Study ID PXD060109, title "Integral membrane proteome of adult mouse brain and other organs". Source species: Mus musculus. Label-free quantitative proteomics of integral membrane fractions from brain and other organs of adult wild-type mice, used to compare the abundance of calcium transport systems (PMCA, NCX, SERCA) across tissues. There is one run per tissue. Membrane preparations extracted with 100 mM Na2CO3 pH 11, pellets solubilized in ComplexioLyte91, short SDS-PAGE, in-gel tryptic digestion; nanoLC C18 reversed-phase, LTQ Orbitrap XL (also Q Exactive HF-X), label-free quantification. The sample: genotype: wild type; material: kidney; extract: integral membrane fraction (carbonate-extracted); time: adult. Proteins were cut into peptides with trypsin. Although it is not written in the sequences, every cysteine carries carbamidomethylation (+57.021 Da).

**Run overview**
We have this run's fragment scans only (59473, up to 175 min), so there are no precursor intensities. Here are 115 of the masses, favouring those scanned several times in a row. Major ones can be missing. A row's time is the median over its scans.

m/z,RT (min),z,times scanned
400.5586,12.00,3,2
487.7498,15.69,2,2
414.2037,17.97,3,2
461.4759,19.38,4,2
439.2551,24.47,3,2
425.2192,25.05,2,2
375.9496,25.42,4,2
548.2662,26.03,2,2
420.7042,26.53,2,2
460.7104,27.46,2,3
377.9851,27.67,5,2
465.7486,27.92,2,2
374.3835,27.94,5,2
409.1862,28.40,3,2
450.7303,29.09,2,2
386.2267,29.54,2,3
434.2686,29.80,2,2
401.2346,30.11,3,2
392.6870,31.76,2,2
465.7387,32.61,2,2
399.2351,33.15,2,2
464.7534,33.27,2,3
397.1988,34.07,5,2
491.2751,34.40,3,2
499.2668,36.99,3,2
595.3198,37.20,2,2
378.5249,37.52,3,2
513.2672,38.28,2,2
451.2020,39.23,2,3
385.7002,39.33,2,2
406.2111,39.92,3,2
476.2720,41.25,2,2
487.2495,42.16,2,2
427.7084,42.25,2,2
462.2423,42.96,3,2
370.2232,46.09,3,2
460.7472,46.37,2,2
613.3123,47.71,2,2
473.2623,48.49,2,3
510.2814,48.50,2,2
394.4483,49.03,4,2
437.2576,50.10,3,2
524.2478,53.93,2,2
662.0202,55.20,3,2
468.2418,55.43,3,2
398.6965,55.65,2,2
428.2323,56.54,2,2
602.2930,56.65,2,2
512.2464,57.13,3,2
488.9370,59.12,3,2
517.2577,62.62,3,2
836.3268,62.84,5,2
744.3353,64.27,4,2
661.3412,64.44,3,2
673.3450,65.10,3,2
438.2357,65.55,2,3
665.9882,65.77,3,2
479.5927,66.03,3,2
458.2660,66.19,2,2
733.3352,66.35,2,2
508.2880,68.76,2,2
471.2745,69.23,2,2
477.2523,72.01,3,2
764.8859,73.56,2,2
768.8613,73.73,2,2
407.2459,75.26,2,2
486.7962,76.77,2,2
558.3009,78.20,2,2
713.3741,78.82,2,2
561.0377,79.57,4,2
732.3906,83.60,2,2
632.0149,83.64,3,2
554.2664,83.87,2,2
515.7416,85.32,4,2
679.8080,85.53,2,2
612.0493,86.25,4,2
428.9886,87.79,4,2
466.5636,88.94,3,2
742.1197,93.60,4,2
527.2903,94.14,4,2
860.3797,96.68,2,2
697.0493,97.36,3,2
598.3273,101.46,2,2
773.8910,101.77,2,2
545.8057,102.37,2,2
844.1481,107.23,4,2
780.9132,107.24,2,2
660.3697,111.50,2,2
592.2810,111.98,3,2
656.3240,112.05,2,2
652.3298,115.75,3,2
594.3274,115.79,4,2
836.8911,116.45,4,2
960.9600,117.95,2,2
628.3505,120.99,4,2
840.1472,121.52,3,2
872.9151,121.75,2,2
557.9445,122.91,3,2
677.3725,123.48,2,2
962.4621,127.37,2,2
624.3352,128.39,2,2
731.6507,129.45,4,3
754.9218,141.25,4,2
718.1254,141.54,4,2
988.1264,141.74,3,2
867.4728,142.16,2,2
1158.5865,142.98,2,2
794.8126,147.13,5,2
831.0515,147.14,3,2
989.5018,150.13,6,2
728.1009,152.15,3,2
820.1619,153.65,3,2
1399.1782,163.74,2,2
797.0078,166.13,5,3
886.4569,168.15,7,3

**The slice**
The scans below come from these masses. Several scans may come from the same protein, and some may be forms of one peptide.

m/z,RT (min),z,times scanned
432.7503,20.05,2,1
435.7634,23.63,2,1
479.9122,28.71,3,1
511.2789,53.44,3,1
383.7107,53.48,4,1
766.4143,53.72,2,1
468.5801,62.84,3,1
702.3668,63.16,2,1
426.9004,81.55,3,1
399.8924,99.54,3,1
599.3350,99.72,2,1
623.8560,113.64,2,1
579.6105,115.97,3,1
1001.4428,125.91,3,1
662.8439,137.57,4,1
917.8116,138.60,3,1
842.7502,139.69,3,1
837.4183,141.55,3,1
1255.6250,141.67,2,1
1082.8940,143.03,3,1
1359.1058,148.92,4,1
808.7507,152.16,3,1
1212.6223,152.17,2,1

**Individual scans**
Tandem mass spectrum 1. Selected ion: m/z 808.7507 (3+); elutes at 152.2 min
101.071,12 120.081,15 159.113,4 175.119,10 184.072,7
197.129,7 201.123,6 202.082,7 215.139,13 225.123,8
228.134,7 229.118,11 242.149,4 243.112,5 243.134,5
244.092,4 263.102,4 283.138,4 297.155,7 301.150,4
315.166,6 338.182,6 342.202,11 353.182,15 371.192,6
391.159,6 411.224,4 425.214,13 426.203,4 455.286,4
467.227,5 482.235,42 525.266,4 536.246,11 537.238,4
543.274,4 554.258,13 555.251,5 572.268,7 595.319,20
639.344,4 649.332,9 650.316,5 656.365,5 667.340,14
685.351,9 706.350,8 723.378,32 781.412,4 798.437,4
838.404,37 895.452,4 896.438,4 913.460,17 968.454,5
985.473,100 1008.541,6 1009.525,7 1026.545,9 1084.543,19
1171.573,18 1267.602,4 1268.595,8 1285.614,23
Likeliest peptide: ELQNSIIDLLNSVFDQLGSYR [99%]
Labelled peaks: 101.071 immonium Q, 120.081 immonium F, 175.119 y1, 184.072 int NS-H2O, 201.123 int SI, 202.082 int NS, 215.139 a2, 225.123 b2-H2O, 228.134 int LN, 229.118 int ID, 242.149 int LQ, 243.134 b2, 244.092 int DQ, 263.102 int FD, 283.138 int NSV-H2O, 297.155 int NSI-H2O, 301.150 int NSV, 315.166 int NSI, 338.182 y2, 342.202 int IID, 353.182 b3-H2O, 371.192 b3, 391.159 int FDQ, 425.214 y3, 455.286 int IIDL, 467.227 b4-H2O, 482.235 y4, 554.258 b5-H2O, 572.268 b5, 595.319 y5, 667.340 b6-H2O, 685.351 b6, 706.350 y6-NH3, 723.378 y6, 781.412 b7-NH3, 798.437 b7, 838.404 y7, 895.452 b8-H2O, 896.438 b8-NH3, 913.460 b8, 968.454 y8-NH3, 985.473 y8, 1008.541 b9-H2O, 1009.525 b9-NH3, 1026.545 b9, 1084.543 y9, 1171.573 y10, 1267.602 y11-H2O, 1268.595 y11-NH3, 1285.614 y11

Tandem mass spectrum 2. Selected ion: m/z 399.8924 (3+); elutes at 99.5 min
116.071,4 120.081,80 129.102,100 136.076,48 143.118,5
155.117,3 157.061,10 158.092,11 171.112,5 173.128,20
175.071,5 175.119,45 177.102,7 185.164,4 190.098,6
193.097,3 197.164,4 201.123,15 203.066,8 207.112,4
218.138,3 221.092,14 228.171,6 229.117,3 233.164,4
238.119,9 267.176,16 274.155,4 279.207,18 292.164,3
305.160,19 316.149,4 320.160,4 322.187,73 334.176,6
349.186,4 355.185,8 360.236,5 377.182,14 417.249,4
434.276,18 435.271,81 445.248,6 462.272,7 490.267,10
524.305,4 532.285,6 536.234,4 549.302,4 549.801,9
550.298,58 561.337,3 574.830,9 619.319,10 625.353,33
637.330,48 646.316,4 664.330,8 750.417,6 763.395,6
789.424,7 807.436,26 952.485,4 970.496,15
Likeliest peptide: VKYGLSDLFR [99%]
Labelled peaks: 120.081 immonium F, 136.076 immonium Y, 143.118 int GL-CO, 158.092 y1-NH3, 171.112 int GL, 173.128 int LS-CO, 175.071 int SD-CO, 175.119 y1, 193.097 int YG-CO, 201.123 int LS, 203.066 int SD, 218.138 y3++, 221.092 int YG, 228.171 b2, 229.117 int DL, 292.164 int KY, 305.160 y2-NH3, 316.149 int LSD, 322.187 y2, 334.176 int YGL, 349.186 int KYG, 435.271 y3, 462.272 int KYGL, 532.285 y4-H2O, 549.801 y9++, 550.298 y4, 561.337 b5, 619.319 y5-H2O, 637.330 y5, 750.417 y6, 763.395 b7, 789.424 y7-H2O, 807.436 y7, 952.485 y8-H2O, 970.496 y8

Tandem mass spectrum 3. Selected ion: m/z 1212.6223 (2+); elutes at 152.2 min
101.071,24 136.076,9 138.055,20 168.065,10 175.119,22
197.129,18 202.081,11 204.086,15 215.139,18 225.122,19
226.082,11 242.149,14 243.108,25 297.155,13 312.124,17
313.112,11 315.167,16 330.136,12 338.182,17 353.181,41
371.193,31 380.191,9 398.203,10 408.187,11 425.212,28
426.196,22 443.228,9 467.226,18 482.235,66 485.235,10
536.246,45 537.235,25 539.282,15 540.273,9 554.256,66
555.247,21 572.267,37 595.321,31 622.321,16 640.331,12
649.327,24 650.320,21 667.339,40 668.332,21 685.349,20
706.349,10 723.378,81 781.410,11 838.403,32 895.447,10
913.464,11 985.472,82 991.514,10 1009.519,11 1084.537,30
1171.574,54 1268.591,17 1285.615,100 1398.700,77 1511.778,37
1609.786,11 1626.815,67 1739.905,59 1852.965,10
The same neutral mass as scan 1, at another charge and at about the same time. The peaks in common include that scan's y4, y5, y6, y7, y8, y9, y10 and y11.
Likeliest peptide: ELQNSIIDLLNSVFDQLGSYR [99%]
Labelled peaks: 101.071 immonium Q, 136.076 immonium Y, 175.119 y1, 202.081 int NS, 215.139 a2, 225.122 b2-H2O, 242.149 int LQ, 243.108 int QN, 297.155 int NSI-H2O, 315.167 int NSI, 338.182 y2, 353.181 b3-H2O, 371.193 b3, 408.187 y3-NH3, 425.212 y3, 443.228 int LQNS, 467.226 b4-H2O, 482.235 y4, 485.235 b4, 554.256 b5-H2O, 555.247 b5-NH3, 572.267 b5, 595.321 y5, 667.339 b6-H2O, 668.332 b6-NH3, 685.349 b6, 706.349 y6-NH3, 723.378 y6, 781.410 b7-NH3, 838.403 y7, 895.447 b8-H2O, 913.464 b8, 985.472 y8, 1009.519 b9-NH3, 1084.537 y9, 1171.574 y10, 1268.591 y11-NH3, 1285.615 y11, 1398.700 y12, 1511.778 y13, 1609.786 y14-NH3, 1626.815 y14, 1739.905 y15, 1852.965 y16

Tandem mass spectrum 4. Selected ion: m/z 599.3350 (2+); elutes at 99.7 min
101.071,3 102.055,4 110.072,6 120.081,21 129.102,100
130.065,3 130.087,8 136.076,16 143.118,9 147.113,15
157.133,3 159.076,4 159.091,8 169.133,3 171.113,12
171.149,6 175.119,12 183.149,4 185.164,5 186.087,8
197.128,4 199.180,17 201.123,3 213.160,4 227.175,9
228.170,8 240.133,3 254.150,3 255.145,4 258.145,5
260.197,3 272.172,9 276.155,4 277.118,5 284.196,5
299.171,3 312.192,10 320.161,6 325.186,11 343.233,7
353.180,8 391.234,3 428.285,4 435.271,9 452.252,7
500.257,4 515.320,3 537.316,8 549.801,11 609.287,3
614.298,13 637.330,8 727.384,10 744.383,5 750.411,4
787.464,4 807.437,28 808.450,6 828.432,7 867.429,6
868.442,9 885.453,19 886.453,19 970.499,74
Same neutral mass as scan 2, in a different charge state and at about the same time. Shared peaks include scan 2's b2, y1, y3, y5, y6, y7, y8 and y9++.
Likeliest peptide: VKYGLSDLFR [99%]
Labelled peaks: 120.081 immonium F, 136.076 immonium Y, 175.119 y1, 228.170 b2, 240.133 int GLS-H2O, 258.145 int GLS, 391.234 b3, 435.271 y3, 549.801 y9++, 637.330 y5, 750.411 y6, 807.437 y7, 970.499 y8

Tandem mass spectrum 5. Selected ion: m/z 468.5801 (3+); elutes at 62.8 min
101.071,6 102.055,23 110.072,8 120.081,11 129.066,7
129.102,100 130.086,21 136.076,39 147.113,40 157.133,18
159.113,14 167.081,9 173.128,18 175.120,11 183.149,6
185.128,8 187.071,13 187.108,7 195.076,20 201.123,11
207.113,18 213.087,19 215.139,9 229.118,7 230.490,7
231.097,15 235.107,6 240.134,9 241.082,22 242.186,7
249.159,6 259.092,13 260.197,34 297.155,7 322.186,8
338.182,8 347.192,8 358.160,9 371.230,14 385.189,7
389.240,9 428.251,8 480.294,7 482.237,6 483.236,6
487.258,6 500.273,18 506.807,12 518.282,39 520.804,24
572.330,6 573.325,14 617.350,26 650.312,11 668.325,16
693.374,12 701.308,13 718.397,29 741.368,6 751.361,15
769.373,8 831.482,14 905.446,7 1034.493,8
Likeliest peptide: EEGEKLTVEELK [99%]
Labelled peaks: 102.055 a1, 129.102 y1-H2O, 130.086 y1-NH3, 147.113 y1, 231.097 a2, 241.082 b2-H2O, 242.186 y2-H2O, 259.092 b2, 260.197 y2, 358.160 int VEE, 371.230 y3-H2O, 385.189 b7-H2O++, 389.240 y3, 428.251 int GEKL, 480.294 y8++, 500.273 y4-H2O, 518.282 y4, 573.325 y10++, 617.350 y5, 668.325 b6-H2O, 718.397 y6, 769.373 b7-H2O, 831.482 y7

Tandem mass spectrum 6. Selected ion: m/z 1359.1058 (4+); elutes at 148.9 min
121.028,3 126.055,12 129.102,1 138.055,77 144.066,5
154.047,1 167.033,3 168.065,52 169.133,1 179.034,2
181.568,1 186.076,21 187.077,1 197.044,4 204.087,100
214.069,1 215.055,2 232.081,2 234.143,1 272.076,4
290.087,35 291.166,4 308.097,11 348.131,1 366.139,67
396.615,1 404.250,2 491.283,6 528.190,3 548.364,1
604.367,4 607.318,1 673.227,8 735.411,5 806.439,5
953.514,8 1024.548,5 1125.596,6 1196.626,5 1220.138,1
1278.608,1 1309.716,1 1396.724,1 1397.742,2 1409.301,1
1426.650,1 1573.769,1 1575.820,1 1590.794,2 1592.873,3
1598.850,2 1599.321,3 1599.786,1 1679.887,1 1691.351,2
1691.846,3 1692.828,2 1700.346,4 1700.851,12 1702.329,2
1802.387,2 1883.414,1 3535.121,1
Likeliest peptide: no reliable match

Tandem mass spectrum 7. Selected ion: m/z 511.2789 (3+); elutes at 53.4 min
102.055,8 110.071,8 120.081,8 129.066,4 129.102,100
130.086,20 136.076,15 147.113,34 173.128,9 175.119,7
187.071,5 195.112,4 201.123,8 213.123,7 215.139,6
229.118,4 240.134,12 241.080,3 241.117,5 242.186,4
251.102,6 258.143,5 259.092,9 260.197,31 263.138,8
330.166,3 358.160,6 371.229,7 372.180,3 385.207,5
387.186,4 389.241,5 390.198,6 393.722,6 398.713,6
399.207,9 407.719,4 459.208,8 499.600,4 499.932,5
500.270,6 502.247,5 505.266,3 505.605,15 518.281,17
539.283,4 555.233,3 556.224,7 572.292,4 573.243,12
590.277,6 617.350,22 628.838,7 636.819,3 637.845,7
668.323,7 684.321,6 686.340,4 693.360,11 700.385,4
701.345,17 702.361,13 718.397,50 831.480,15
Relative to scan 5, the neutral mass is about 128.10 Da heavier. The peaks in common include that scan's y1, y2, y3, y4, y5, y6 and y7. Moved by the same mass: that scan's b2 to 387.186 (b3 here).
Likeliest peptide: KEEGEKLTVEELK [99%]
Labelled peaks: 102.055 immonium E, 129.102 y1-H2O, 130.086 y1-NH3, 147.113 y1, 173.128 int TV-CO, 187.071 int EG, 201.123 int TV, 215.139 int LT, 229.118 int VE, 240.134 b2-H2O, 241.080 int EE-H2O, 241.117 b2-NH3, 242.186 y2-H2O, 258.143 b2, 259.092 int EE, 260.197 y2, 330.166 int TVE, 358.160 int VEE, 371.229 y3-H2O, 387.186 b3, 389.241 y3, 398.713 b7-H2O++, 399.207 b7-NH3++, 407.719 b7++, 459.208 int TVEE, 500.270 y4-H2O, 505.605 precursor-NH3+++, 518.281 y4, 556.224 b5-NH3, 572.292 b10++, 617.350 y5, 628.838 y11-H2O++, 636.819 b11++, 637.845 y11++, 684.321 b6-NH3, 693.360 b12++, 700.385 y6-H2O, 701.345 b6, 702.361 y12++, 718.397 y6, 831.480 y7

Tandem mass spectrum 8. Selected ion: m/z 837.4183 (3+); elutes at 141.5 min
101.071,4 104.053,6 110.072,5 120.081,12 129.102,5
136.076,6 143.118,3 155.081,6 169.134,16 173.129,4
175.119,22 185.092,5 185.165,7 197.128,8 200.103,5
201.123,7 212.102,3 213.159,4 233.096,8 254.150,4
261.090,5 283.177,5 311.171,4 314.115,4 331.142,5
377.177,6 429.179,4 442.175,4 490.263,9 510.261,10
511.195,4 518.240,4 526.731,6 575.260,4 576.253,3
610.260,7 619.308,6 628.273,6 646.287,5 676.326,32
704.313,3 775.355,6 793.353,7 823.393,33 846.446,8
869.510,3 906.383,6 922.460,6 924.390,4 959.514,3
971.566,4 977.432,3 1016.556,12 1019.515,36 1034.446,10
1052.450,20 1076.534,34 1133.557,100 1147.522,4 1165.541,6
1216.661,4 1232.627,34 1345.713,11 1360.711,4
Likeliest peptide: EMAQSVFMAGILVGGPVFGELSDR [99%]
Labelled peaks: 101.071 immonium Q, 104.053 immonium M, 120.081 immonium F, 155.081 int GP, 169.134 int PV-CO, 173.129 int LS-CO, 175.119 y1, 185.165 int LV-CO, 197.128 int PV, 200.103 int AQ, 201.123 int LS, 212.102 int GGP, 213.159 int LV, 233.096 a2, 254.150 int GPV, 261.090 b2, 311.171 int VGGP, 314.115 b3-H2O, 331.142 int MAQ, 377.177 y3, 442.175 b4-H2O, 490.263 y4, 510.261 y9++, 619.308 y5, 628.273 b6-H2O, 646.287 b6, 676.326 y6, 793.353 b7, 823.393 y7, 906.383 b8-H2O, 922.460 y8, 924.390 b8, 977.432 b9-H2O, 1019.515 y9, 1034.446 b10-H2O, 1052.450 b10, 1076.534 y10, 1133.557 y11, 1147.522 b11-H2O, 1165.541 b11, 1232.627 y12, 1345.713 y13

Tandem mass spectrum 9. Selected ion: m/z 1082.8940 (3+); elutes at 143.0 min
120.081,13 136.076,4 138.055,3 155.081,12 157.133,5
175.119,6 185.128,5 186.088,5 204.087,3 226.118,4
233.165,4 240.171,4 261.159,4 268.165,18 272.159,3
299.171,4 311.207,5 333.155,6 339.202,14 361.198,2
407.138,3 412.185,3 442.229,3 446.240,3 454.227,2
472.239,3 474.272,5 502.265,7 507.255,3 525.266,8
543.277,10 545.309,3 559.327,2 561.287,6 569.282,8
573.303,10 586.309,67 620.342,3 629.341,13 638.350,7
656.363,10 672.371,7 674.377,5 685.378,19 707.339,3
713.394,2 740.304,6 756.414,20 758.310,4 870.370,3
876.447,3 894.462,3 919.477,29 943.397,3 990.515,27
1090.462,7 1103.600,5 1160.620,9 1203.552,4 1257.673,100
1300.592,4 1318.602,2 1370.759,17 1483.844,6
Likeliest peptide: AISSTTIGYCYTIGQFILPGLAYAVPQWR [99%]
Labelled peaks: 120.081 immonium F, 136.076 immonium Y, 155.081 int PG, 157.133 a2, 175.119 y1, 185.128 b2, 186.088 int GQ, 226.118 int PQ, 233.165 int FI-CO, 261.159 int FI, 268.165 int LPG, 272.159 b3, 299.171 int IGQ, 333.155 int GQF, 339.202 int PGLA, 361.198 y2, 442.229 b5-H2O, 446.240 int IGQF, 502.265 int PGLAY, 543.277 b6-H2O, 561.287 b6, 569.282 y4-NH3, 573.303 int PGLAYA, 586.309 y4, 629.341 y11++, 656.363 b7-H2O, 674.377 b7, 685.378 y5, 756.414 y6, 876.447 b9-H2O, 894.462 b9, 919.477 y7, 990.515 y8, 1103.600 y9, 1160.620 y10, 1257.673 y11, 1300.592 b12-H2O, 1318.602 b12, 1370.759 y12, 1483.844 y13

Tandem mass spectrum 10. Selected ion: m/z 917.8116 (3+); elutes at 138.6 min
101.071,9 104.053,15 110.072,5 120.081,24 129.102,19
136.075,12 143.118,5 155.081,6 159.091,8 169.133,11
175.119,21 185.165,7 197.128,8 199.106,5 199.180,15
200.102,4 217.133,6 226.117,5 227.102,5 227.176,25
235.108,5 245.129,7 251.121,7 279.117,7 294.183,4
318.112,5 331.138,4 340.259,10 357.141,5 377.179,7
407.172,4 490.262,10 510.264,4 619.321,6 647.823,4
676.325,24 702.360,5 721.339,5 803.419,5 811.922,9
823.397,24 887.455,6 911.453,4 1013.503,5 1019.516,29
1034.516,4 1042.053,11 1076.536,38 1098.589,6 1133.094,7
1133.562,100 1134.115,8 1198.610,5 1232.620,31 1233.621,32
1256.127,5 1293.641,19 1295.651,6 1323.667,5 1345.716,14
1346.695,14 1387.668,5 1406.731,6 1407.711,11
Relative to scan 8, the neutral mass is about 241.18 Da heavier. Shared peaks include that scan's y6, y7, y9, y9++, y10, y11, y12 and y13. Moved by the same mass: scan 8's b6 to 887.455 (b8 here), b10 to 1293.641 (b12 here), b11 to 1406.731 (b13 here).
Likeliest peptide: LKEMAQSVFMAGILVGGPVFGELSDR [99%]
Labelled peaks: 101.071 immonium Q, 104.053 immonium M, 120.081 immonium F, 155.081 int GP, 169.133 int PV-CO, 175.119 y1, 197.128 int PV, 199.180 int IL-CO, 200.102 int AQ, 227.176 int IL, 251.121 int FM-CO, 279.117 int FM, 377.179 y3, 407.172 int FMAG, 490.262 y4, 510.264 y9++, 676.325 y6, 823.397 y7, 887.455 b8, 1019.516 y9, 1076.536 y10, 1133.562 y11, 1232.620 y12, 1233.621 y12 iso1, 1293.641 b12, 1345.716 y13, 1406.731 b13

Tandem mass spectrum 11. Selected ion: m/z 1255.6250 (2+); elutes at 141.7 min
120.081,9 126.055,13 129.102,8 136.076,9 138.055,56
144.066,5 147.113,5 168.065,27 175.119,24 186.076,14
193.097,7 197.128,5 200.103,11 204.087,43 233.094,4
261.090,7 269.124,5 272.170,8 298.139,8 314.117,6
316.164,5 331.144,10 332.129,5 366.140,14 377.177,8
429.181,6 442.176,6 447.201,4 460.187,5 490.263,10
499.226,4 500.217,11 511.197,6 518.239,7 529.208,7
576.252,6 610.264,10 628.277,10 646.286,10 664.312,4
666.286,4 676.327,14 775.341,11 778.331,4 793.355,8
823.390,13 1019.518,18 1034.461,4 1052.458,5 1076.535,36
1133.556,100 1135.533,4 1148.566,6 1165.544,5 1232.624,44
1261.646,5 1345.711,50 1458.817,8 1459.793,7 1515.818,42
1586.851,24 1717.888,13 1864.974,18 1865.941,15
Same neutral mass as scan 8, at another charge and at about the same time. Recurring here: scan 8's y4, y6, y7, y9, y10, y11, y12 and y13.
Likeliest peptide: EMAQSVFMAGILVGGPVFGELSDR [99%]
Labelled peaks: 120.081 immonium F, 175.119 y1, 197.128 int PV, 200.103 int AQ, 233.094 a2, 261.090 b2, 314.117 b3-H2O, 331.144 int MAQ, 332.129 b3, 377.177 y3, 442.176 b4-H2O, 460.187 b4, 490.263 y4, 529.208 b5-H2O, 628.277 b6-H2O, 646.286 b6, 676.327 y6, 775.341 b7-H2O, 793.355 b7, 823.390 y7, 1019.518 y9, 1034.461 b10-H2O, 1052.458 b10, 1076.535 y10, 1133.556 y11, 1165.544 b11, 1232.624 y12, 1345.711 y13, 1458.817 y14, 1515.818 y15, 1586.851 y16, 1717.888 y17, 1864.974 y18

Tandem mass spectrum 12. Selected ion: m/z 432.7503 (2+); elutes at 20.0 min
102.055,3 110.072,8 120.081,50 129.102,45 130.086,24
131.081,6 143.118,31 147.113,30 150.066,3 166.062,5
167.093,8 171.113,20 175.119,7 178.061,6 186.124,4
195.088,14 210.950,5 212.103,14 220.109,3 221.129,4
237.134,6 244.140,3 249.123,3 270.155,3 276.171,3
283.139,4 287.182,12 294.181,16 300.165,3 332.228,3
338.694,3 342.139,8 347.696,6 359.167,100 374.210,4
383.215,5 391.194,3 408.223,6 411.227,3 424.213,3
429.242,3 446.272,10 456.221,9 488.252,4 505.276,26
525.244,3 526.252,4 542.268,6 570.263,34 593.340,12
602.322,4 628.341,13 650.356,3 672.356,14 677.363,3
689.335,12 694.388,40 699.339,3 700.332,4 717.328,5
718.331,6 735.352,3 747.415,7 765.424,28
Likeliest peptide: VATFNGKK [99%]
Labelled peaks: 120.081 immonium F, 129.102 y1-H2O, 130.086 y1-NH3, 143.118 a2, 147.113 y1, 171.113 b2, 300.165 int NGK, 332.228 y3, 338.694 y6-H2O++, 347.696 y6++, 374.210 y7-H2O++, 383.215 y7++, 429.242 y4-NH3, 446.272 y4, 593.340 y5, 677.363 y6-NH3, 694.388 y6, 747.415 y7-H2O, 765.424 y7
Further peaks fit a co-eluting peptide: RSDPNFK, charge 2, m/z 432.22; its peaks: 244.140 b2, 294.181 y2, 359.167 b3, 408.223 y3, 456.221 b4, 505.276 y4, 570.263 b5, 717.328 b6

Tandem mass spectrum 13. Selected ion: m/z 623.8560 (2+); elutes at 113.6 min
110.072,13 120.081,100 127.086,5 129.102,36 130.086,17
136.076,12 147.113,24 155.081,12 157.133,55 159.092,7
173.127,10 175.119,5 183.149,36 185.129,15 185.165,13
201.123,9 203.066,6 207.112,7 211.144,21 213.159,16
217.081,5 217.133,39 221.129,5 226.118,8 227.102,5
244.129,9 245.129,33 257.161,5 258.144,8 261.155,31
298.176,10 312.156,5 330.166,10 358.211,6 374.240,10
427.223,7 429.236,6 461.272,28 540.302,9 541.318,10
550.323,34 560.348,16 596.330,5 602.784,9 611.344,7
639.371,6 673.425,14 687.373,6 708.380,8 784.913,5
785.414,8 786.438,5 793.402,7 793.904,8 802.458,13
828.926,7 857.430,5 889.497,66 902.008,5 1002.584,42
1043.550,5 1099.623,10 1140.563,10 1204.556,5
Likeliest peptide: FPLSELVSINK [99%]
Labelled peaks: 120.081 immonium F, 129.102 y1-H2O, 130.086 y1-NH3, 147.113 y1, 173.127 int LS-CO, 183.149 int PL-CO, 185.165 int LV-CO, 201.123 int LS, 211.144 int PL, 213.159 int LV, 217.081 int SE, 217.133 a2, 244.129 y2-NH3, 245.129 b2, 261.155 y2, 298.176 int PLS, 312.156 int LSE-H2O, 330.166 int LSE, 358.211 b3, 374.240 y3, 429.236 int SELV, 461.272 y4, 540.302 int PLSEL, 541.318 y10-H2O++, 550.323 y10++, 560.348 y5, 639.371 int PLSELV, 673.425 y6, 687.373 b6, 786.438 b7, 802.458 y7, 889.497 y8, 1002.584 y9, 1099.623 y10

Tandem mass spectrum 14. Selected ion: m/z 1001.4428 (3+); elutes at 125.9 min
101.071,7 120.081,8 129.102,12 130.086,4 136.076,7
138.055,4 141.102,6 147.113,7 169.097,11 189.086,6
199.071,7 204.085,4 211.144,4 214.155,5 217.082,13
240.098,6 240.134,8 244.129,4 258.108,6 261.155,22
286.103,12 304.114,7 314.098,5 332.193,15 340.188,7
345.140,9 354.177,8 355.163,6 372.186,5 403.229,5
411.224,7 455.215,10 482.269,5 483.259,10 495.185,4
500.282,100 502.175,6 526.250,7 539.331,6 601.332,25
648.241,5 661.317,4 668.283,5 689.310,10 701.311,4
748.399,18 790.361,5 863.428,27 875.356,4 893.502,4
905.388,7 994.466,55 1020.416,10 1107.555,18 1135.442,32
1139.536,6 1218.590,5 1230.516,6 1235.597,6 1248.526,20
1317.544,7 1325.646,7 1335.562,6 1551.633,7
Likeliest peptide: APLEDYTDDDLSTDSEQIMDFTPAANK [99%]
Labelled peaks: 101.071 immonium Q, 120.081 immonium F, 129.102 y1-H2O, 130.086 y1-NH3, 136.076 immonium Y, 141.102 a2, 147.113 y1, 169.097 b2, 189.086 int ST, 199.071 int TD-H2O, 211.144 int PL, 217.082 int TD, 240.098 int EQ-H2O, 240.134 int PAA, 244.129 y2-NH3, 258.108 int EQ, 261.155 y2, 286.103 int STD-H2O, 304.114 int STD, 332.193 y3, 340.188 int PLE, 345.140 int SEQ, 354.177 int PAAN, 403.229 y4, 411.224 b4, 455.215 int PLED, 483.259 y5-NH3, 500.282 y5, 526.250 b5, 601.332 y6, 661.317 a6, 689.310 b6, 748.399 y7, 790.361 b7, 863.428 y8, 905.388 b8, 994.466 y9, 1020.416 b9, 1107.555 y10, 1135.442 b10, 1218.590 y11-NH3, 1230.516 b11-H2O, 1235.597 y11, 1248.526 b11, 1317.544 b12-H2O, 1335.562 b12, 1551.633 b14

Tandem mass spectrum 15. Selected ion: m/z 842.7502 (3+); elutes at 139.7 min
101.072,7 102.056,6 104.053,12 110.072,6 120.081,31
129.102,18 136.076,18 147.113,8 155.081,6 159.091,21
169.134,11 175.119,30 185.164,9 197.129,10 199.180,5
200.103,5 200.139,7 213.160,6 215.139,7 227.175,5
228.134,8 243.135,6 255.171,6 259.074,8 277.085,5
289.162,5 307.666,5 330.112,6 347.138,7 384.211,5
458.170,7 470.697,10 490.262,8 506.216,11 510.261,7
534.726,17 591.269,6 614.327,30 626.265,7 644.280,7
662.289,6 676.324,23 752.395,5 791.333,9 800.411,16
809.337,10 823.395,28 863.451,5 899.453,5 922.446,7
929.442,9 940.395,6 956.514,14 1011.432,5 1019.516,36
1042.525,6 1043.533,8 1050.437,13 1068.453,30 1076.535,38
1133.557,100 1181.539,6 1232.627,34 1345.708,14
Relative to scan 11, this peptide measures about 15.99 Da heavier. The peaks in common include that scan's y4, y6, y7, y9, y10, y11, y12 and y13. Shifted by that mass: that scan's b2 to 277.085, b6 to 662.289, b7 to 809.337, b10 to 1068.453, b11 to 1181.539.
Likeliest peptide: EM[Oxidation]AQSVFMAGILVGGPVFGELSDR [99%]
Labelled peaks: 101.072 immonium Q, 102.056 a1, 104.053 immonium M, 120.081 immonium F, 155.081 int GP, 169.134 int PV-CO, 175.119 y1, 185.164 int LV-CO, 197.129 int PV, 199.180 int IL-CO, 200.103 int AQ, 213.160 int LV, 215.139 int EL-CO, 227.175 int IL, 243.135 int EL, 259.074 b2-H2O, 277.085 b2, 330.112 b3-H2O, 347.138 int M[Oxidation]AQ, 458.170 b4-H2O, 490.262 y4, 510.261 y9++, 644.280 b6-H2O, 662.289 b6, 676.324 y6, 791.333 b7-H2O, 809.337 b7, 823.395 y7, 940.395 b8, 1011.432 b9, 1019.516 y9, 1050.437 b10-H2O, 1068.453 b10, 1076.535 y10, 1133.557 y11, 1181.539 b11, 1232.627 y12, 1345.708 y13

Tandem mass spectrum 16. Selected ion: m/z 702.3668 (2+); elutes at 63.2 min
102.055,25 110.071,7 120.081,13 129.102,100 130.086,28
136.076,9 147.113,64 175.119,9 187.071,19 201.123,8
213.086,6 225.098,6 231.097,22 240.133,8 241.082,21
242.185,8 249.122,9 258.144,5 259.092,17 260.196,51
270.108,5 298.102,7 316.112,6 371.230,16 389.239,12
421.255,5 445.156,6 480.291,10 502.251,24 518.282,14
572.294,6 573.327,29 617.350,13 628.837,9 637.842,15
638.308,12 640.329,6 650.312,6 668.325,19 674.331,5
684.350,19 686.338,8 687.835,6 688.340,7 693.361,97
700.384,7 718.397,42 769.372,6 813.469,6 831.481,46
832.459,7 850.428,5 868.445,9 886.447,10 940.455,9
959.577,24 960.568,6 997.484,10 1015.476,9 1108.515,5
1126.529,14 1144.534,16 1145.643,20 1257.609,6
Same neutral mass as scan 5, at another charge and at about the same time. Recurring here: scan 5's y2, y3, y4, y5, y6, y7, y8++ and y10++.
Likeliest peptide: EEGEKLTVEELK [99%]
Labelled peaks: 102.055 a1, 129.102 y1-H2O, 130.086 y1-NH3, 147.113 y1, 187.071 int EG, 201.123 int TV, 231.097 a2, 240.133 int EK-H2O, 241.082 b2-H2O, 242.185 y2-H2O, 258.144 int EK, 259.092 b2, 260.196 y2, 298.102 b3-H2O, 316.112 b3, 371.230 y3-H2O, 389.239 y3, 445.156 b4, 480.291 y8++, 518.282 y4, 573.327 y10++, 617.350 y5, 628.837 y11-H2O++, 637.842 y11++, 668.325 b6-H2O, 686.338 b6, 693.361 precursor-H2O++, 700.384 y6-H2O, 718.397 y6, 769.372 b7-H2O, 813.469 y7-H2O, 831.481 y7, 868.445 b8-H2O, 886.447 b8, 959.577 y8, 997.484 b9-H2O, 1126.529 b10-H2O, 1144.534 b10, 1145.643 y10, 1257.609 b11

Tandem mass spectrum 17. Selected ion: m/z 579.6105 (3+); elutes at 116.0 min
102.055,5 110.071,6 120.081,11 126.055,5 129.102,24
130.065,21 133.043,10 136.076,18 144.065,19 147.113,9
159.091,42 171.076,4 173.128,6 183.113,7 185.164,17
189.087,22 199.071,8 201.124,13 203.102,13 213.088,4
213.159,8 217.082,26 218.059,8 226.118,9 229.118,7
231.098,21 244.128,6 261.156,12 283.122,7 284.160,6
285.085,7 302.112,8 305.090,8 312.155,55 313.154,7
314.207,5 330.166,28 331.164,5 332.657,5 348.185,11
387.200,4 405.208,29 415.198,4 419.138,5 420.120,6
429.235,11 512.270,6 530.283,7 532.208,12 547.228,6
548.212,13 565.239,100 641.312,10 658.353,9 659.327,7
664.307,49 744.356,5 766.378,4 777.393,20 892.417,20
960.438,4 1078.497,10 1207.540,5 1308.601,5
Likeliest peptide: DTIVTEWDLVCGSNK [99%]
Labelled peaks: 102.055 immonium E, 129.102 y1-H2O, 133.043 immonium C(cam), 147.113 y1, 159.091 immonium W, 173.128 int VT-CO, 183.113 int VT-H2O, 185.164 int IV-CO, 189.087 a2, 199.071 b2-H2O, 201.124 int VT, 203.102 int TE-CO, 213.088 int TE-H2O, 213.159 int IV, 217.082 b2, 218.059 int CG, 229.118 int DL, 231.098 int TE, 244.128 y2-NH3, 261.156 y2, 283.122 y5++, 302.112 int WD, 305.090 int CGS, 312.155 b3-H2O, 314.207 int TIV, 330.166 b3, 331.164 y3-NH3, 332.657 y6++, 348.185 y3, 387.200 y4-H2O, 405.208 y4, 415.198 int WDL, 429.235 b4, 512.270 b5-H2O, 530.283 b5, 547.228 y5-H2O, 548.212 y5-NH3, 565.239 y5, 641.312 b6-H2O, 659.327 b6, 664.307 y6, 777.393 y7, 892.417 y8, 960.438 b8, 1078.497 y9, 1207.540 y10

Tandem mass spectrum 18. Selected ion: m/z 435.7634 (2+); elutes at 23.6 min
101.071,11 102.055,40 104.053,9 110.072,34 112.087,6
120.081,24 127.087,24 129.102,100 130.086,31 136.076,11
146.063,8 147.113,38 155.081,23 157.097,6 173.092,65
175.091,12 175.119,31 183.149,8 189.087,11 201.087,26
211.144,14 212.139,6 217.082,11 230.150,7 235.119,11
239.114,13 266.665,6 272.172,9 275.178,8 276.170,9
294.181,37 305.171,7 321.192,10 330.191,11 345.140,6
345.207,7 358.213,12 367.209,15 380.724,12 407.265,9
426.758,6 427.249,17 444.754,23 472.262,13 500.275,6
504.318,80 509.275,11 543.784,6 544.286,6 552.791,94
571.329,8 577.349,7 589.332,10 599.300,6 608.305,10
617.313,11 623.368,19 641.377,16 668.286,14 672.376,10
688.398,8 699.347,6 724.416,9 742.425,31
Likeliest peptide: KTHPLFK [99%]
Labelled peaks: 110.072 immonium H, 120.081 immonium F, 129.102 y1-H2O, 130.086 y1-NH3, 147.113 y1, 212.139 b2-H2O, 230.150 b2, 276.170 y2-H2O, 294.181 y2, 321.192 y5++, 358.213 int PLF, 367.209 b3, 407.265 y3, 426.758 precursor-H2O++, 427.249 precursor-NH3++, 504.318 y4, 577.349 b5, 641.377 y5, 724.416 b6, 742.425 y6

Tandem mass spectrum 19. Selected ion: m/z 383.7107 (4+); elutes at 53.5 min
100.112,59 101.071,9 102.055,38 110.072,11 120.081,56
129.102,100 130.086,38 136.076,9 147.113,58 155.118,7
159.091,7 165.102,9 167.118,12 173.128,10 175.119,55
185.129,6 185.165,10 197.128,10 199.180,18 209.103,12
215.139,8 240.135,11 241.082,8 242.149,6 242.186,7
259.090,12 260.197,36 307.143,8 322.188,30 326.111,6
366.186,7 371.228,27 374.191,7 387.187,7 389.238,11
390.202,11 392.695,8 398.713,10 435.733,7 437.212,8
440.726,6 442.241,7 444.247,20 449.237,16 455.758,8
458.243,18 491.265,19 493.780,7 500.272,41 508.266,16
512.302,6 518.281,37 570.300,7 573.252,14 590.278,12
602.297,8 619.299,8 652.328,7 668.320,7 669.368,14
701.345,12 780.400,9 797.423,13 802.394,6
Same neutral mass as scan 7, at another charge and at about the same time. Recurring here: scan 7's b3, b6, y1, y2, y3 and y4.
Likeliest peptide: KEEGEKLTVEELK [99%]
Labelled peaks: 102.055 immonium E, 129.102 y1-H2O, 130.086 y1-NH3, 147.113 y1, 240.135 b2-H2O, 242.186 y2-H2O, 260.197 y2, 371.228 y3-H2O, 387.187 b3, 389.238 y3, 398.713 b7-H2O++, 449.237 b8-H2O++, 458.243 b8++, 500.272 y4-H2O, 518.281 y4, 573.252 b5, 701.345 b6

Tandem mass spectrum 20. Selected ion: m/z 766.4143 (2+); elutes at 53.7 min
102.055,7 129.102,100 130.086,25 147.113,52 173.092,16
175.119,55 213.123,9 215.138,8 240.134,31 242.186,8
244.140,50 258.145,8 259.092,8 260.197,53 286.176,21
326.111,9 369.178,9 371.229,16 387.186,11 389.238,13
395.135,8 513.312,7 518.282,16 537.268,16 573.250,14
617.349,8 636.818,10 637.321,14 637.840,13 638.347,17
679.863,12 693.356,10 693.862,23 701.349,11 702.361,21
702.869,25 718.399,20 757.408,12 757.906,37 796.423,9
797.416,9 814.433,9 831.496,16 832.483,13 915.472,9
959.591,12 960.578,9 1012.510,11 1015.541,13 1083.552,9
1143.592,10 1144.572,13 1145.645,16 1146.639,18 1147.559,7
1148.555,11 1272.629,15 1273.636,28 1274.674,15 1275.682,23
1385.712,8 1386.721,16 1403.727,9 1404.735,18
Same neutral mass as scan 19, in a different charge state and at about the same time. Recurring here: scan 19's b3, b5, b6, y1, y2, y3 and y4.
Likeliest peptide: KEEGEKLTVEELK [99%]
Labelled peaks: 102.055 immonium E, 129.102 y1-H2O, 130.086 y1-NH3, 147.113 y1, 215.138 int LT, 240.134 b2-H2O, 242.186 y2-H2O, 258.145 b2, 259.092 int EE, 260.197 y2, 369.178 b3-H2O, 371.229 y3-H2O, 387.186 b3, 389.238 y3, 518.282 y4, 573.250 b5, 617.349 y5, 636.818 b11++, 637.321 b11++ iso1, 637.840 y11++, 638.347 y11++ iso1, 693.356 b12++, 693.862 y12-NH3++, 701.349 b6, 702.361 y12++, 702.869 y12++ iso1, 718.399 y6, 757.408 precursor-H2O++, 757.906 precursor-NH3++, 796.423 b7-H2O, 797.416 b7-NH3, 814.433 b7, 831.496 y7, 915.472 b8, 959.591 y8, 1143.592 b10, 1145.645 y10, 1146.639 y10 iso1, 1272.629 b11, 1274.674 y11, 1275.682 y11 iso1, 1385.712 b12, 1386.721 y12-NH3, 1403.727 y12

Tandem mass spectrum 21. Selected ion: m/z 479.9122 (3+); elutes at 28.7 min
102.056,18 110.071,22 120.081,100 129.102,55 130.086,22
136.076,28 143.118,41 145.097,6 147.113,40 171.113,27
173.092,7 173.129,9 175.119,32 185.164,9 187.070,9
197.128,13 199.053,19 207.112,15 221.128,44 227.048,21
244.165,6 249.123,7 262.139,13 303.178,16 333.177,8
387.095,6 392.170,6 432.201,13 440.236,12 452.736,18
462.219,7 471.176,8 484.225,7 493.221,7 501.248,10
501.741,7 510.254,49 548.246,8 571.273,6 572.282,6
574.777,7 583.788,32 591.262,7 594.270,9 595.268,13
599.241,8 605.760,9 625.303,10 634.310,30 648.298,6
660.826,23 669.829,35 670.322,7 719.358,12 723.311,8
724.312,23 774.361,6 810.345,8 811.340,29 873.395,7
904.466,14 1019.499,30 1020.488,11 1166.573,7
Relative to scan 12, this peptide measures about 573.23 Da heavier. The peaks in common include that scan's b2 and y1. Moved by the same mass, divided by the ion's charge: scan 12's y4 to 1019.499 (y9 here), y5 to 1166.573 (y10 here), y6++ to 634.310 (y11++ here), y7++ to 669.829 (y12++ here).
Likeliest peptide: VATFN[Deamidated]GKKEEGEK [99%]
Labelled peaks: 102.056 immonium E, 120.081 immonium F, 129.102 y1-H2O, 130.086 y1-NH3, 143.118 a2, 145.097 int AT-CO, 147.113 y1, 171.113 b2, 173.092 int AT, 187.070 int EG, 221.128 int TF-CO, 244.165 a3, 249.123 int TF, 333.177 y3, 452.736 y8++, 462.219 y4, 501.248 y9-H2O++, 501.741 y9-NH3++, 510.254 y9++, 574.777 y10-H2O++, 583.788 y10++, 591.262 y5, 625.303 y11-H2O++, 634.310 y11++, 660.826 y12-H2O++, 669.829 y12++, 904.466 y8, 1019.499 y9, 1166.573 y10

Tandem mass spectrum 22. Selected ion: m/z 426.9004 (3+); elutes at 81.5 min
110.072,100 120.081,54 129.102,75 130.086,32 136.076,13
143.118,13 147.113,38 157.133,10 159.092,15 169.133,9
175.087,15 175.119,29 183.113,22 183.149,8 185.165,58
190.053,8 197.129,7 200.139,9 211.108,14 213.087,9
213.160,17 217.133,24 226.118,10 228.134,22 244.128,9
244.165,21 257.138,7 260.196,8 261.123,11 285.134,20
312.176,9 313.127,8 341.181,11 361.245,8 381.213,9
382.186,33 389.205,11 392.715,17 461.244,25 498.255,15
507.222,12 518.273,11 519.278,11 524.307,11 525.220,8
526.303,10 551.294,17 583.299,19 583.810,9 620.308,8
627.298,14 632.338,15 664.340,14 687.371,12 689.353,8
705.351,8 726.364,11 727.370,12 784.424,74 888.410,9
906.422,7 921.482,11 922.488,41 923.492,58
Likeliest peptide: IPFHPYYTIK [99%]
Labelled peaks: 110.072 immonium H, 120.081 immonium F, 129.102 y1-H2O, 130.086 y1-NH3, 136.076 immonium Y, 147.113 y1, 183.149 a2, 260.196 y2, 361.245 y3, 382.186 int PFH, 389.205 y9+++, 392.715 y6++, 461.244 y7++, 524.307 y4, 583.299 y9++, 687.371 y5, 784.424 y6, 921.482 y7
Further peaks fit a co-eluting peptide: IVLNPDKPVVEWHR, charge 4, m/z 426.24; its peaks: 175.119 y1, 213.160 b2, 312.176 y2, 498.255 y3, 627.298 y4, 726.364 y5, 922.488 y7

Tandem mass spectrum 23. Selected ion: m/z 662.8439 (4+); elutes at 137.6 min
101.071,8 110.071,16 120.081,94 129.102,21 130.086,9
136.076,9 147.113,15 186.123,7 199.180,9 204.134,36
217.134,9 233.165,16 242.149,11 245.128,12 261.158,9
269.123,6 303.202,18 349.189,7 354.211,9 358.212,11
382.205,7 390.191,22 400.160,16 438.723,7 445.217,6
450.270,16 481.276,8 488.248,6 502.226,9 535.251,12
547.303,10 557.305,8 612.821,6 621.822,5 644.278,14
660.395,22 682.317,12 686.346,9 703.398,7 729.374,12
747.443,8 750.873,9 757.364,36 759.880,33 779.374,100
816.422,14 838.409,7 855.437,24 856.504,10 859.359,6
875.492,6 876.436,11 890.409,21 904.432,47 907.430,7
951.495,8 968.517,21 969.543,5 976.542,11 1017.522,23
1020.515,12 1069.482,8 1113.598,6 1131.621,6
Likeliest peptide: FDHPFLFIIFEEHTQSPIFVGK [50%]; else FDHPFLFIIFEEHTQSPLFVGK [50%]
These differ only by I and L, which have the same mass.
Labelled peaks (first sequence): 101.071 immonium Q, 110.071 immonium H, 120.081 immonium F, 129.102 y1-H2O, 130.086 y1-NH3, 147.113 y1, 186.123 y2-H2O, 204.134 y2, 217.134 int PF-CO, 233.165 int FL-CO, 245.128 int PF, 261.158 int FL, 303.202 y3, 358.212 int PFL, 400.160 b3, 450.270 y4, 557.305 y10++, 612.821 y11-H2O++, 621.822 y11++, 644.278 b5, 686.346 y12++, 729.374 a6, 747.443 y7, 750.873 y13-H2O++, 757.364 b6, 759.880 y13++, 816.422 y14++, 875.492 y8, 876.436 a7, 904.432 b7, 976.542 y9, 1017.522 b8, 1113.598 y10
Further peaks fit a co-eluting peptide: GPNIVGPYGILQPFADAMK, charge 3, m/z 663.35; its peaks: 269.123 b3, 349.189 y3, 382.205 b4, 481.276 b5, 535.251 y5, 682.317 y6, 779.374 y7, 855.437 b9, 907.430 y8, 968.517 b10, 1020.515 y9

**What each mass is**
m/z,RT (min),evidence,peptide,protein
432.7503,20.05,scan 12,VATFNGKK,Slc22a8
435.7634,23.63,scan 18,KTHPLFK,Mt-Cyb
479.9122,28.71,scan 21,VATFN[Deamidated]GKKEEGEK,Slc22a8
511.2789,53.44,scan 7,KEEGEKLTVEELK,Slc22a8
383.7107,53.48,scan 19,KEEGEKLTVEELK,Slc22a8
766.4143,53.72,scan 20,KEEGEKLTVEELK,Slc22a8
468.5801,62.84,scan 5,EEGEKLTVEELK,Slc22a8
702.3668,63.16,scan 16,EEGEKLTVEELK,Slc22a8
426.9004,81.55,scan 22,IPFHPYYTIK,Mt-Cyb
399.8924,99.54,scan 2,VKYGLSDLFR,Slc22a8
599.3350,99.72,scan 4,VKYGLSDLFR,Slc22a8
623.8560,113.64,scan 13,FPLSELVSINK,Kap
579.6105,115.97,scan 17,DTIVTEWDLVCGSNK,Slc22a8
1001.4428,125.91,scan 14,APLEDYTDDDLSTDSEQIMDFTPAANK,Kap
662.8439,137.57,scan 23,FDHPFLFIIFEEHTQSPIFVGK (I or L uncertain),Serpina1b (or a close relative)
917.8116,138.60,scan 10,LKEMAQSVFMAGILVGGPVFGELSDR,Slc22a8
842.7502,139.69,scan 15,EM[Oxidation]AQSVFMAGILVGGPVFGELSDR,Slc22a8
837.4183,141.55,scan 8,EMAQSVFMAGILVGGPVFGELSDR,Slc22a8
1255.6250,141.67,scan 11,EMAQSVFMAGILVGGPVFGELSDR,Slc22a8
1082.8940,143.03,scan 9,AISSTTIGYCYTIGQFILPGLAYAVPQWR,Slc22a8
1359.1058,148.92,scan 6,unknown,-
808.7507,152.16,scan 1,ELQNSIIDLLNSVFDQLGSYR,Kap
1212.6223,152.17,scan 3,ELQNSIIDLLNSVFDQLGSYR,Kap

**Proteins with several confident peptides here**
- Scans 1, 3, 13 and 14: 3 peptides of Kidney androgen-regulated protein (Kap, P61110). These scans cover residues 19-50 and 54-80 of its 121 residues.
- Scans 2, 4, 5, 7, 8, 9, 10, 11, 12, 15, 16, 17, 19, 20 and 21: 9 peptides of Organic anion transporter 3 (Slc22a8, O88909). These scans cover residues 106-146, 208-236, 279-298 and 310-319 of its 537 residues.
- Scans 18 and 22: 2 peptides of Cytochrome b (Mt-Cyb, P00158). These scans cover residues 6-12 and 218-227 of its 381 residues.